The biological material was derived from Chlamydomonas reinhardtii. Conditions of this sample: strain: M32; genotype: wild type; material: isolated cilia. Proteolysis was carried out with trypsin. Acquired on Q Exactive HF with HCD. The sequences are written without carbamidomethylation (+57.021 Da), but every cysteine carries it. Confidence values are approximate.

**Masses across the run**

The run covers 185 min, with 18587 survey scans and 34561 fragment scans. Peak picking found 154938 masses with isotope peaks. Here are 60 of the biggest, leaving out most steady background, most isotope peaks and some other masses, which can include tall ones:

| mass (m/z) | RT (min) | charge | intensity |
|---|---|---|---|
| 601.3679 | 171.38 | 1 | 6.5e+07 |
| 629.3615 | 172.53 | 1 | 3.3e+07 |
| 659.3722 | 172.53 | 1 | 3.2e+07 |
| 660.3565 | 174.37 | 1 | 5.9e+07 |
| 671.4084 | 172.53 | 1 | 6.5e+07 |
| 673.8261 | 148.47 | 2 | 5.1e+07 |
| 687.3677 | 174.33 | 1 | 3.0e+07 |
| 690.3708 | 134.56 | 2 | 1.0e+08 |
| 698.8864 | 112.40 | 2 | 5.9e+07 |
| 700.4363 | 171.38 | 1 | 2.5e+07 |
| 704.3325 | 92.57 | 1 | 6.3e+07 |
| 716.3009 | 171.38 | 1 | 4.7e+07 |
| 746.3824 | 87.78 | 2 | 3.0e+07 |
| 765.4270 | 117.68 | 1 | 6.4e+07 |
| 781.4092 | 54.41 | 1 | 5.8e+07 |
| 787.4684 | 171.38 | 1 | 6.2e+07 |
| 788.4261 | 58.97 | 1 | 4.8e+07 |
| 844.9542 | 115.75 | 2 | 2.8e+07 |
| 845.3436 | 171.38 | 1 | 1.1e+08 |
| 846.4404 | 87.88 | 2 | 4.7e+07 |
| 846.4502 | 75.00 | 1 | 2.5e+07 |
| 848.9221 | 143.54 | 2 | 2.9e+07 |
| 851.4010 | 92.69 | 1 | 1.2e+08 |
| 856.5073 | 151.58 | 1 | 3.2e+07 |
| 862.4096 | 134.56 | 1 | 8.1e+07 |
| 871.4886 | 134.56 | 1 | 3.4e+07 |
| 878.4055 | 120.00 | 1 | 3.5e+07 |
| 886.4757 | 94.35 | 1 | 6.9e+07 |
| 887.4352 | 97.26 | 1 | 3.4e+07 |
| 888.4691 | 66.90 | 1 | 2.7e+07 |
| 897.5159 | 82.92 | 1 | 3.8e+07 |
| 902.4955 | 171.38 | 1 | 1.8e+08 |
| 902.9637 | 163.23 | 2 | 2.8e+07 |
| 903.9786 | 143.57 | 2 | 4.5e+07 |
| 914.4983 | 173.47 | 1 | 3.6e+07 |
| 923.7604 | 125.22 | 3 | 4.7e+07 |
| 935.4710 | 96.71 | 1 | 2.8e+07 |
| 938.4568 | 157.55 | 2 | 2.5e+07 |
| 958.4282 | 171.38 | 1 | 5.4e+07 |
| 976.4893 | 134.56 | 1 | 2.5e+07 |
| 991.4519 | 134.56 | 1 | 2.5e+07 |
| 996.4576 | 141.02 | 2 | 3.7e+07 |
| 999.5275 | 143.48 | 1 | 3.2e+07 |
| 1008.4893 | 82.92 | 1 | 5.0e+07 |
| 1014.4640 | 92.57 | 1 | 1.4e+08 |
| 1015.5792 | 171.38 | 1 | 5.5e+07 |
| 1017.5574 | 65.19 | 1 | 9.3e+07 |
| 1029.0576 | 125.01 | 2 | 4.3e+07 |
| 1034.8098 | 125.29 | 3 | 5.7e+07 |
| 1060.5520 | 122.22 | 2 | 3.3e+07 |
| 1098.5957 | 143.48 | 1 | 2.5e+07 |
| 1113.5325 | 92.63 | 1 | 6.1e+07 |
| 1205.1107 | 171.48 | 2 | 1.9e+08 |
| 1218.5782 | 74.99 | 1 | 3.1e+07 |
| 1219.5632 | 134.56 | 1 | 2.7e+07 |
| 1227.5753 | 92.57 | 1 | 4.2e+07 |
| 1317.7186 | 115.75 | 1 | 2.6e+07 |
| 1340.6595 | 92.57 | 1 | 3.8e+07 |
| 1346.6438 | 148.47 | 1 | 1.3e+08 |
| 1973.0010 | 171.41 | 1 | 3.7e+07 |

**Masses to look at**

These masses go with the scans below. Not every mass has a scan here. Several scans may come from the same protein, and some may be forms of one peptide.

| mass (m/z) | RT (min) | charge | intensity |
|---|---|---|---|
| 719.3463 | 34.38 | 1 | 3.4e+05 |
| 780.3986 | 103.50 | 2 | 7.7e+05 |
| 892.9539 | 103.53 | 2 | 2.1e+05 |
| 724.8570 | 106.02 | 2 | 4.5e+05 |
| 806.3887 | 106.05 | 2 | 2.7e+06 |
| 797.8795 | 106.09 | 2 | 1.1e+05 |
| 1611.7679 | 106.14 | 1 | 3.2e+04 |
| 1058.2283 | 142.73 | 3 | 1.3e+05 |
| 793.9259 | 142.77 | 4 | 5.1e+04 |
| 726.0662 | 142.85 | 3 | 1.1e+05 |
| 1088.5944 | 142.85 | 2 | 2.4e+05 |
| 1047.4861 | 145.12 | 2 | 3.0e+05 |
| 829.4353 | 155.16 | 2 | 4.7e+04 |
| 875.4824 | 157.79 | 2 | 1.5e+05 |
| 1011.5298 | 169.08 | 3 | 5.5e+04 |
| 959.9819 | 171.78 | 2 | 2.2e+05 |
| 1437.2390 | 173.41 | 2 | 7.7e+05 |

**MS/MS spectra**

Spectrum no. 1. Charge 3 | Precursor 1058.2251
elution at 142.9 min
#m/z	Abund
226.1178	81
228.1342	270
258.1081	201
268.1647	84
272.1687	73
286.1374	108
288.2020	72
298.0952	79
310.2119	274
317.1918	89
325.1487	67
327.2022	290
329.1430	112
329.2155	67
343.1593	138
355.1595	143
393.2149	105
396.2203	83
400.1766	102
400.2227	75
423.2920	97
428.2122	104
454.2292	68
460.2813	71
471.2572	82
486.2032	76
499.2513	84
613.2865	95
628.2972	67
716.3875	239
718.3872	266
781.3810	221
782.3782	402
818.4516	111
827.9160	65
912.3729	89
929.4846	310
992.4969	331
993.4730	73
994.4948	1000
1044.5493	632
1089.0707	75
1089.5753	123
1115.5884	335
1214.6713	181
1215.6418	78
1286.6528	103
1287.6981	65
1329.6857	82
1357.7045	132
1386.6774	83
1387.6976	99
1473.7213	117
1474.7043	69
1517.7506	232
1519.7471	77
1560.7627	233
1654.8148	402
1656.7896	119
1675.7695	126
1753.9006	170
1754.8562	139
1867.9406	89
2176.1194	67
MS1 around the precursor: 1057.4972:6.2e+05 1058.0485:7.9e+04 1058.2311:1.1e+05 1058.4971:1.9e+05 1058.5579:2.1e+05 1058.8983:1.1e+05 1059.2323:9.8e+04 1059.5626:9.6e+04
Rank 1: AAAEGVEVAAGAPVLLVHCATQKPLCLEAAR
Chance of being right: 90%
Close rivals: none close
Protein: Uncharacterized protein (CHLRE_13g564400v5, A8HRH3)
Interpreted peaks: y3 (317.1918), y8 (929.4846), y12 (1357.7045), y13 (1517.7506), y14 (1654.8148), y14²⁺ (827.9160), y15 (1753.9006), b4 (343.1593), b5 (400.1766), b6 (499.2513), b7 (628.2972), y20-NH3²⁺ (1115.5884), y23-H2O²⁺ (1214.6713), b4-H2O (325.1487), a6 (471.2572), GAP internal (226.1178), AEG internal (258.1081), APV internal (268.1647), EGV internal (286.1374), PVL internal (310.2119), AAEG internal (329.1430), PVLL internal (423.2920)

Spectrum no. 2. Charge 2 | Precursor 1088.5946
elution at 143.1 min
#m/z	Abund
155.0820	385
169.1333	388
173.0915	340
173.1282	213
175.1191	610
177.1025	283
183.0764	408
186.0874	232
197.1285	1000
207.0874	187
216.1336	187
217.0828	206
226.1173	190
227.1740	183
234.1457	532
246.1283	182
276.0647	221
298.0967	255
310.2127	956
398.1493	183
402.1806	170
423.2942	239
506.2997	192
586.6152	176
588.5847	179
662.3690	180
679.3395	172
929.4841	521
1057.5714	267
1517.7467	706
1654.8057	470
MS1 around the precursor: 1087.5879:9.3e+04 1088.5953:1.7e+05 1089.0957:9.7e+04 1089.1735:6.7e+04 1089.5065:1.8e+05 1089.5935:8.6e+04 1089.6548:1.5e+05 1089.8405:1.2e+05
Against scan 1, this peptide measures about 996.48 Da lighter. Recurring here: scan 1's y8, y13 and y14.
Rank 1: PVLLVHCATQKPLCLEAAR
Chance of being right: 90%
Close rivals: none close
Protein: Uncharacterized protein (CHLRE_13g564400v5, A8HRH3)
Interpreted peaks: y1 (175.1191), y8 (929.4841), y9 (1057.5714), y13 (1517.7467), y14 (1654.8057), b2 (197.1285), b3 (310.2127), b4 (423.2942), a2 (169.1333), AT-H2O internal (155.0820), AT internal (173.0915), LL internal (227.1740), HC internal (298.0967)

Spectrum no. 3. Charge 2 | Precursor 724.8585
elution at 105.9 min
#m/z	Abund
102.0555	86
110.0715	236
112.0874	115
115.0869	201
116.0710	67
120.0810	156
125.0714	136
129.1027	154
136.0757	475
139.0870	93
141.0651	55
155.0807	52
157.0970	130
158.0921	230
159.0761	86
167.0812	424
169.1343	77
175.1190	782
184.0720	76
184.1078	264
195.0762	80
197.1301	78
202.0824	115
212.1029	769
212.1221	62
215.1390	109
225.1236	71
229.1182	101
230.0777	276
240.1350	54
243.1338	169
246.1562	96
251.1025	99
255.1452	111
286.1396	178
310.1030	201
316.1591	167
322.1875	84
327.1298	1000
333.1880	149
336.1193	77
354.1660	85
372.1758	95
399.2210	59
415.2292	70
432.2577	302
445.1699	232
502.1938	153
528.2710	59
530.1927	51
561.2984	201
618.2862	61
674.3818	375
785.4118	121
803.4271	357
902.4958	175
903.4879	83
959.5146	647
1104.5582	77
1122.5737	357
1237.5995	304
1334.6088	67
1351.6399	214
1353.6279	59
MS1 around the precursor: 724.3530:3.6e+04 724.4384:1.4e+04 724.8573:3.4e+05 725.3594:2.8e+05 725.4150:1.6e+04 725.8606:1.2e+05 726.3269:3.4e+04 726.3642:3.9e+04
Rank 1: PNDYGVELEVSAR
Chance of being right: 99%
Close rivals: none close
Protein: Uncharacterized protein (CHLRE_13g564400v5, A8HRH3)
Interpreted peaks: y1 (175.1190), y2 (246.1562), y3 (333.1880), y4 (432.2577), y5 (561.2984), y6 (674.3818), y7 (803.4271), y8 (902.4958), y9 (959.5146), y10 (1122.5737), y11 (1237.5995), y12 (1351.6399), b2 (212.1029), b3 (327.1298), y1-NH3 (158.0921), y3-NH3 (316.1591), y4-NH3 (415.2292), y7-H2O (785.4118), y10-H2O (1104.5582), b2-NH3 (195.0762), b3-NH3 (310.1030), b5-NH3 (530.1927), a2 (184.1078), GV-CO internal (129.1027), SA-H2O internal (141.0651), GV internal (157.0970), SA internal (159.0761), ND-CO internal (202.0824), EL-CO internal (215.1390), EL-H2O internal (225.1236), VE internal (229.1182), ND internal (230.0777), EL internal (243.1338), GVE internal (286.1396), DYG internal (336.1193), ELE-H2O internal (354.1660), ELE internal (372.1758), GVEL internal (399.2210), Imm-E (102.0555), Imm-R-NH3 (112.0874), Imm-Y (136.0757)

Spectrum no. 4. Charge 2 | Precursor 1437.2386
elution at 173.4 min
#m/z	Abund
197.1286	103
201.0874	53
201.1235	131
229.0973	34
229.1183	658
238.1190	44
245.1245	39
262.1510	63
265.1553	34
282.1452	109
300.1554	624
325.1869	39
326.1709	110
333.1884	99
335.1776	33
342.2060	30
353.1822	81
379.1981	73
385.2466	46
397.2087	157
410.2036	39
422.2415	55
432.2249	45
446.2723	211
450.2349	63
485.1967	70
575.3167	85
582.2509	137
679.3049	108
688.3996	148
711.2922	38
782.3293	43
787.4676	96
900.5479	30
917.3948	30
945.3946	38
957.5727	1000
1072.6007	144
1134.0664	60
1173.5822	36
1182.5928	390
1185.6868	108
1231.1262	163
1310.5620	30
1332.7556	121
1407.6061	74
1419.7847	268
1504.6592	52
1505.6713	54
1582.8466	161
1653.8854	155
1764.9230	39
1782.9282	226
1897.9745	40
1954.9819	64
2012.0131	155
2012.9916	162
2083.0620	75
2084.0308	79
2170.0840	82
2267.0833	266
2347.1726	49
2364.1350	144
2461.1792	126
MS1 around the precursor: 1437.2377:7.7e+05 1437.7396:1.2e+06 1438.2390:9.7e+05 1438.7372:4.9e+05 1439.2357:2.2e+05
Rank 1: VEALPPPSAGGDEAYSFLDGLVLELASR
Chance of being right: 99%
Close rivals: none close
Protein: Uncharacterized protein (CHLRE_13g564400v5, A8HRH3)
Interpreted peaks: y2 (262.1510), y3 (333.1884), y4 (446.2723), y5 (575.3167), y6 (688.3996), y7 (787.4676), y8 (900.5479), y9 (957.5727), y10 (1072.6007), y11 (1185.6868), y12 (1332.7556), y13 (1419.7847), y14 (1582.8466), y15 (1653.8854), y16 (1782.9282), y17 (1897.9745), y18 (1954.9819), y19 (2012.0131), y21 (2170.0840), y22²⁺ (1134.0664), y23²⁺ (1182.5928), y24²⁺ (1231.1262), b2 (229.1183), b3 (300.1554), y2-NH3 (245.1245), y16-H2O (1764.9230), y23-NH3 (2347.1726), y23-H2O²⁺ (1173.5822), b3-H2O (282.1452), a2 (201.1235), EA internal (201.0874), PPSA internal (353.1822), PPPS internal (379.1981), PPSAG internal (410.2036), PPPSA internal (450.2349), PSAGGD internal (485.1967)

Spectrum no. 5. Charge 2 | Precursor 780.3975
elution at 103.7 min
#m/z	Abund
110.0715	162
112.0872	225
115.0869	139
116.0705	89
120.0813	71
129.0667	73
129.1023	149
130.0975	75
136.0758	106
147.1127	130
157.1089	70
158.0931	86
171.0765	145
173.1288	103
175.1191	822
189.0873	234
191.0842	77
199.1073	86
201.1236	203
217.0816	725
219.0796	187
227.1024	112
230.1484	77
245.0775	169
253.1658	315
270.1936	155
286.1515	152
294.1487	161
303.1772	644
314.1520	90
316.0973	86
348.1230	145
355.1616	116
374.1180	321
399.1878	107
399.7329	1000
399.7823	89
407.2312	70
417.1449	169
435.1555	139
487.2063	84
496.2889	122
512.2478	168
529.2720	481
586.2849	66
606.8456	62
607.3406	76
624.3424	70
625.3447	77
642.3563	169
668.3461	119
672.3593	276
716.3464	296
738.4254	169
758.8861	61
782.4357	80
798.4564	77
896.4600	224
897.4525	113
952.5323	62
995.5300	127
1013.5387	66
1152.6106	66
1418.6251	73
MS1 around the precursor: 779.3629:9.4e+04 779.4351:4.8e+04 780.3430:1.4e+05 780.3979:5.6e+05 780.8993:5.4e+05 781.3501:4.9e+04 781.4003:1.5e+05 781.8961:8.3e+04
Rank 1: TDMSLVDLRPEQR
Chance of being right: 99%
Close rivals: none close
Protein: Uncharacterized protein (CHLRE_11g467561v5, A8JF23)
Interpreted peaks: y1 (175.1191), y2 (303.1772), y4 (529.2720), y6 (798.4564), y6²⁺ (399.7329), y10²⁺ (606.8456), y11²⁺ (672.3593), b2 (217.0816), b3 (348.1230), b4 (435.1555), y1-H2O (157.1089), y1-NH3 (158.0931), y2-NH3 (286.1515), y4-NH3 (512.2478), y5-NH3 (668.3461), y7-NH3 (896.4600), y8-NH3 (995.5300), b4-H2O (417.1449), a2 (189.0873), SL-CO internal (173.1288), MS-CO internal (191.0842), PE-CO internal (199.1073), SL internal (201.1236), MS internal (219.0796), PE internal (227.1024), LR internal (270.1936), PEQ internal (355.1616), LRPE internal (496.2889), Imm-R-NH3 (112.0872)

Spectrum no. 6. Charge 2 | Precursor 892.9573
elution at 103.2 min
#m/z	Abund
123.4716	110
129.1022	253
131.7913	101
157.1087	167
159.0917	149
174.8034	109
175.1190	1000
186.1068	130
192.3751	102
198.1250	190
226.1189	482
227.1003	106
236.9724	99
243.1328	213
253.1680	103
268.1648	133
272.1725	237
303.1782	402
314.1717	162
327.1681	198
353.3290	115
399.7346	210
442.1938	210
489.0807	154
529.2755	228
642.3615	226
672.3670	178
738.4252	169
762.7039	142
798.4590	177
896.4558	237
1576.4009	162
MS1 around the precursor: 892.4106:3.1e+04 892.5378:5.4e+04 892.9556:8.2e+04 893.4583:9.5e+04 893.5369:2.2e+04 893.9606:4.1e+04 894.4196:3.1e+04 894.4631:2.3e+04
Relative to scan 5, this peptide measures about 225.12 Da heavier. Recurring here: scan 5's y1, y2, y4 and y6. Shifted by that mass: that scan's b2 to 442.1938 (b4 here).
Rank 1: PQTDMSLVDLRPEQR
Chance of being right: 99%
Close rivals: none close
Protein: Uncharacterized protein (CHLRE_11g467561v5, A8JF23)
Interpreted peaks: y1 (175.1190), y2 (303.1782), y4 (529.2755), y6 (798.4590), b2 (226.1189), b3 (327.1681), b4 (442.1938), y1-H2O (157.1087), y7-NH3 (896.4558), a2 (198.1250)

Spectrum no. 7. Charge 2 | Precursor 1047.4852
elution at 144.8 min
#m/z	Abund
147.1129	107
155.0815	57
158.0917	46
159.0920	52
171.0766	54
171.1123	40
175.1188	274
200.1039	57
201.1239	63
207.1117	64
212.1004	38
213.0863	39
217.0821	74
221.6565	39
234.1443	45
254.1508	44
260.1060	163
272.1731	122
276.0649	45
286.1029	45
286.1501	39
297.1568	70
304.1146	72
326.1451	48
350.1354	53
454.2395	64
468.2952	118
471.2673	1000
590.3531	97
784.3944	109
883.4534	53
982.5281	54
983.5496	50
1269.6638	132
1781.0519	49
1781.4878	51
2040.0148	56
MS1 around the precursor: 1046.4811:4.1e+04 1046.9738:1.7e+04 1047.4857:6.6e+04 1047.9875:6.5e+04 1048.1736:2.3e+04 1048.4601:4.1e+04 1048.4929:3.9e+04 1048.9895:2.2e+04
Rank 1: TDSFDCVWTVVTPDPAQR
Chance of being right: 90%
Close rivals: none close
Protein: Uncharacterized protein (CHLRE_13g564400v5, A8HRH3)
Interpreted peaks: y1 (175.1188), y4 (471.2673), y7 (784.3944), y8 (883.4534), y9 (982.5281), y11 (1269.6638), b2 (217.0821), b3 (304.1146), y1-NH3 (158.0917), y2-NH3 (286.1501), y4-NH3 (454.2395), b3-H2O (286.1029), AQ internal (200.1039), TV internal (201.1239), PD internal (213.0863), CV internal (260.1060), DC internal (276.0649), PAQ internal (297.1568), DSF internal (350.1354), Imm-W (159.0920)

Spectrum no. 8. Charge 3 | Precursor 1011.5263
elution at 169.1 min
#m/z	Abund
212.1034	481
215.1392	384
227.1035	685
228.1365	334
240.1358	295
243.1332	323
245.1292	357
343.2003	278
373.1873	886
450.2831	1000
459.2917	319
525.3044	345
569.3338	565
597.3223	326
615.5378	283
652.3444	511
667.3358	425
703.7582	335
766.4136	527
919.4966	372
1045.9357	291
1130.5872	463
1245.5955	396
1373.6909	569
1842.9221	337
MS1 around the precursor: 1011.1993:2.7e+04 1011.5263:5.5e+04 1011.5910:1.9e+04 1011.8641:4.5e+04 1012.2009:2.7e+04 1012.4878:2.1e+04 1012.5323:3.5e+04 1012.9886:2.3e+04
Rank 1: LPESGLPFQLGYVGTVQDTYTLSDFKR picked at isotope +1
Chance of being right: 60%
Close rivals: another sequence or form (40%)
Protein: Dynein heavy chain (CHLRE_01g021950v5, A0A2K3E6A9), if the peptide is right
Interpreted peaks: y3 (450.2831), y5 (652.3444), y9 (1130.5872), y10 (1245.5955), y11 (1373.6909), b6 (597.3223), a6 (569.3338), PFQ internal (373.1873)

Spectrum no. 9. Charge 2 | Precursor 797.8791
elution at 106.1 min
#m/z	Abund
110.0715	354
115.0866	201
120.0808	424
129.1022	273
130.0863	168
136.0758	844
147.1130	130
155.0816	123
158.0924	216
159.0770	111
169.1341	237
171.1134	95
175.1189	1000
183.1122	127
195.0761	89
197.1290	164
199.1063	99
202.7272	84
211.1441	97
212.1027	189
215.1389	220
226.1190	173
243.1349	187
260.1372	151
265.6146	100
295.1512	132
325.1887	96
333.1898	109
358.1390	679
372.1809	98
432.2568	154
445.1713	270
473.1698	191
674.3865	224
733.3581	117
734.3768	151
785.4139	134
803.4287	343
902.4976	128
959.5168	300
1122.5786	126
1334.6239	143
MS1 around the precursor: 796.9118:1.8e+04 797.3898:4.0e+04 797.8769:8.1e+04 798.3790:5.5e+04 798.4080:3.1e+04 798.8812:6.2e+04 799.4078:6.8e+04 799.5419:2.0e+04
Relative to scan 3, this peptide measures about 146.04 Da heavier. Shared peaks include that scan's y1, y3, y4, y6, y7, y8, y9 and y10. Shifted by that mass: scan 3's b2 to 358.1390 (b3 here), b3 to 473.1698 (b4 here).
Rank 1: YPN[Ammonia-loss]DYGVELEVSAR
Chance of being right: 75%
Close rivals: another sequence or form (25%)
Protein: Uncharacterized protein (CHLRE_13g564400v5, A8HRH3), if the peptide is right
Interpreted peaks: y1 (175.1189), y3 (333.1898), y4 (432.2568), y6 (674.3865), y7 (803.4287), y8 (902.4976), y9 (959.5168), y10 (1122.5786), y12 (1334.6239), b3 (358.1390), b4 (473.1698), y1-NH3 (158.0924), y7-H2O (785.4139), a4 (445.1713), SA internal (159.0770), PN[Ammonia-loss] internal (195.0761), EL-CO internal (215.1389), EL internal (243.1349), Imm-Y (136.0758)

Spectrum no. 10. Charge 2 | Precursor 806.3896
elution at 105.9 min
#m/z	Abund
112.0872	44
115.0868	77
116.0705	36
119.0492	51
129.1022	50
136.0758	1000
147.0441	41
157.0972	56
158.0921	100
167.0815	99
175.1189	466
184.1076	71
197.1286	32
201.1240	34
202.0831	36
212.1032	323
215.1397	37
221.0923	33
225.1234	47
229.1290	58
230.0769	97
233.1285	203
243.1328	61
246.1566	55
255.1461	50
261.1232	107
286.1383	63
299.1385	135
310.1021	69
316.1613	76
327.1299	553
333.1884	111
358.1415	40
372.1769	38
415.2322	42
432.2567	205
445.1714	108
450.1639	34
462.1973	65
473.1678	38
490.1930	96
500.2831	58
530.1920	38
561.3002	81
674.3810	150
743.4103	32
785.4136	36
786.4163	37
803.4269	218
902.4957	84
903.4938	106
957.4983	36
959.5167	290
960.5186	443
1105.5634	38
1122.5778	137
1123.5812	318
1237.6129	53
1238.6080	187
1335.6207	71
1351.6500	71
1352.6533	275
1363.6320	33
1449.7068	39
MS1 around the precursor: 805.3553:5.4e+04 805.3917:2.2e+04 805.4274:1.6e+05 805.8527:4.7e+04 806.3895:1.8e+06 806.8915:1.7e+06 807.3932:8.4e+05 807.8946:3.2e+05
Against scan 3, the neutral mass is about 163.06 Da heavier. The two peak together, so the shorter may have broken off the longer in the ion source. Recurring here: that scan's y5, y6, y7, y8, y9, y10, y11 and y12. Moved by the same mass: that scan's b3 to 490.1930 (b4 here).
Rank 1: YPNDYGVELEVSAR
Chance of being right: 99%
Close rivals: none close
Protein: Uncharacterized protein (CHLRE_13g564400v5, A8HRH3)
Interpreted peaks: y1 (175.1189), y2 (246.1566), y3 (333.1884), y4 (432.2567), y5 (561.3002), y6 (674.3810), y7 (803.4269), y8 (902.4957), y9 (959.5167), y10 (1122.5778), y11 (1237.6129), y12 (1351.6500), b2 (261.1232), b4 (490.1930), y1-NH3 (158.0921), y2-NH3 (229.1290), y3-NH3 (316.1613), y4-NH3 (415.2322), y7-H2O (785.4136), y10-NH3 (1105.5634), b3-NH3 (358.1415), b4-NH3 (473.1678), a2 (233.1285), a4 (462.1973), GV-CO internal (129.1022), GV internal (157.0972), PN-CO internal (184.1076), ND-CO internal (202.0831), PN internal (212.1032), EL-CO internal (215.1397), YG internal (221.0923), EL-H2O internal (225.1234), ND internal (230.0769), EL internal (243.1328), GVE internal (286.1383), PND internal (327.1299), ELE internal (372.1769), NDYG internal (450.1639), Imm-R-NH3 (112.0872), Imm-Y (136.0758), y7-H2O isotope (786.4163)

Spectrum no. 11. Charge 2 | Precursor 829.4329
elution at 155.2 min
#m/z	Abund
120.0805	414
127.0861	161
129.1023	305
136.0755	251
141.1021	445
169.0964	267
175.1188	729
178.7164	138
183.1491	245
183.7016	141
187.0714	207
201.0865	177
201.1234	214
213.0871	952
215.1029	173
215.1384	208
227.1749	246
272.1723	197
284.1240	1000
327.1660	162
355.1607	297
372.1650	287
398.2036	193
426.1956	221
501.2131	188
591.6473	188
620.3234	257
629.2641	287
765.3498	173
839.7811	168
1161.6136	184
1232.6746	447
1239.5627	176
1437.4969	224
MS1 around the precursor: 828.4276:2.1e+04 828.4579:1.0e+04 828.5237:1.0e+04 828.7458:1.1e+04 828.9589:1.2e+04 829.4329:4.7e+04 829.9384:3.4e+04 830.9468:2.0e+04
Rank 1: APDAAASLEVLSATWR
Chance of being right: 90%
Close rivals: none close
Protein: Dynein heavy chain (CHLRE_01g021950v5, A0A2K3E6A9)
Interpreted peaks: y1 (175.1188), y5 (620.3234), y10 (1161.6136), y11 (1232.6746), b2 (169.0964), b3 (284.1240), b4 (355.1607), b5 (426.1956), a2 (141.1021), a4 (327.1660), a5 (398.2036)

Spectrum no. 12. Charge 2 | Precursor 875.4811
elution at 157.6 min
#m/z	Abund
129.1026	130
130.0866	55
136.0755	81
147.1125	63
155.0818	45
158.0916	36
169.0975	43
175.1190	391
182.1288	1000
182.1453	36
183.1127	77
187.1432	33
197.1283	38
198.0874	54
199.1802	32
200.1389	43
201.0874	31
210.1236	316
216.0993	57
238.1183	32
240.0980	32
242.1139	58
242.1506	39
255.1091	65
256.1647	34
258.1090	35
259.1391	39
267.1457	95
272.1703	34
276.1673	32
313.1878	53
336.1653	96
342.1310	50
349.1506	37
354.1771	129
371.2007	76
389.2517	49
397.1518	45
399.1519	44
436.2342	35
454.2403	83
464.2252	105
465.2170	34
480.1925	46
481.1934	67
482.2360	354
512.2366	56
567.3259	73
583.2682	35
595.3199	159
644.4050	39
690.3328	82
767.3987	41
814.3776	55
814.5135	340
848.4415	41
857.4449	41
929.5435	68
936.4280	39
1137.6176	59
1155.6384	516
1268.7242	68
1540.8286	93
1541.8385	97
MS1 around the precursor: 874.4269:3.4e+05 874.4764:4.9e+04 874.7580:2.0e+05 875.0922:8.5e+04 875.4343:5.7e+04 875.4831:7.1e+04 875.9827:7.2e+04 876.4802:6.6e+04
Rank 1: QVGS[Dehydrated]QLPEDGIAALLTR
Chance of being right: 30%
Close rivals: another sequence or form (70%)
Protein: Uncharacterized protein (CHLRE_13g564400v5, A8HRH3), if the peptide is right
Interpreted peaks: y1 (175.1190), y2 (276.1673), y3 (389.2517), y6 (644.4050), y8 (814.5135), y9 (929.5435), y11 (1155.6384), y12 (1268.7242), b4 (354.1771), b5 (482.2360), b6 (595.3199), y1-NH3 (158.0916), y2-NH3 (259.1391), y11-H2O (1137.6176), b2-H2O (210.1236), b3-H2O (267.1457), b4-H2O (336.1653), b5-H2O (464.2252), a2 (200.1389), a5 (454.2403), a6 (567.3259), S[Dehydrated]Q internal (198.0874), QL internal (242.1506), GS[Dehydrated]Q internal (255.1091), IAA internal (256.1647), GIAA internal (313.1878), PED internal (342.1310), PEDG internal (399.1519), PEDGI internal (512.2366), PEDGIA internal (583.2682)

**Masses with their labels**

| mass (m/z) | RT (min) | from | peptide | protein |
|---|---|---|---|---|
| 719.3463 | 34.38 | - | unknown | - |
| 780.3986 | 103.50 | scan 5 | TDMSLVDLRPEQR | Uncharacterized protein (A8JF23) |
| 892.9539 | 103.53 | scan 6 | PQTDMSLVDLRPEQR | Uncharacterized protein (A8JF23) |
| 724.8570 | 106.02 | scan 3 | PNDYGVELEVSAR | Uncharacterized protein (A8HRH3) |
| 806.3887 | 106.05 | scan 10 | YPNDYGVELEVSAR | Uncharacterized protein (A8HRH3) |
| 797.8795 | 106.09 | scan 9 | YPN[Ammonia-loss]DYGVELEVSAR (uncertain) | Uncharacterized protein (A8HRH3), if the peptide is right |
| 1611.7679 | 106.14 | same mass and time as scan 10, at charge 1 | YPNDYGVELEVSAR | Uncharacterized protein (A8HRH3) |
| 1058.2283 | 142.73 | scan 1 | AAAEGVEVAAGAPVLLVHCATQKPLCLEAAR | Uncharacterized protein (A8HRH3) |
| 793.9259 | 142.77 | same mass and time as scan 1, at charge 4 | AAAEGVEVAAGAPVLLVHCATQKPLCLEAAR | Uncharacterized protein (A8HRH3) |
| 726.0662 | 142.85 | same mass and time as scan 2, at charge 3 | PVLLVHCATQKPLCLEAAR | Uncharacterized protein (A8HRH3) |
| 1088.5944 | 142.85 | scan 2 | PVLLVHCATQKPLCLEAAR | Uncharacterized protein (A8HRH3) |
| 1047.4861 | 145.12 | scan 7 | TDSFDCVWTVVTPDPAQR | Uncharacterized protein (A8HRH3) |
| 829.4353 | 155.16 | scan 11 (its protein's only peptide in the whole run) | APDAAASLEVLSATWR | Dynein heavy chain (A0A2K3E6A9) (rests on one peptide) |
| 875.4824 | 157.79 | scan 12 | QVGS[Dehydrated]QLPEDGIAALLTR (only a guess) | Uncharacterized protein (A8HRH3), if the peptide is right |
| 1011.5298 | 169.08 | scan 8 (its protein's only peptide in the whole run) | LPESGLPFQLGYVGTVQDTYTLSDFKR picked at isotope +1 (uncertain) | Dynein heavy chain (A0A2K3E6A9), if the peptide is right (rests on one peptide) |
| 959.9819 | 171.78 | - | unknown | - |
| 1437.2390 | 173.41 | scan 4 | VEALPPPSAGGDEAYSFLDGLVLELASR | Uncharacterized protein (A8HRH3) |

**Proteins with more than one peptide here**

- Scans 1, 2, 3, 4, 7 and 10: 6 peptides of Uncharacterized protein (CHLRE_13g564400v5, A8HRH3). These scans cover residues 194-256 and 297-324 of its 403 residues. Scans 9 and 12 may belong here too.
- Scans 5 and 6: 2 peptides of Uncharacterized protein (CHLRE_11g467561v5, A8JF23). These scans cover residues 103-117 of its 146 residues.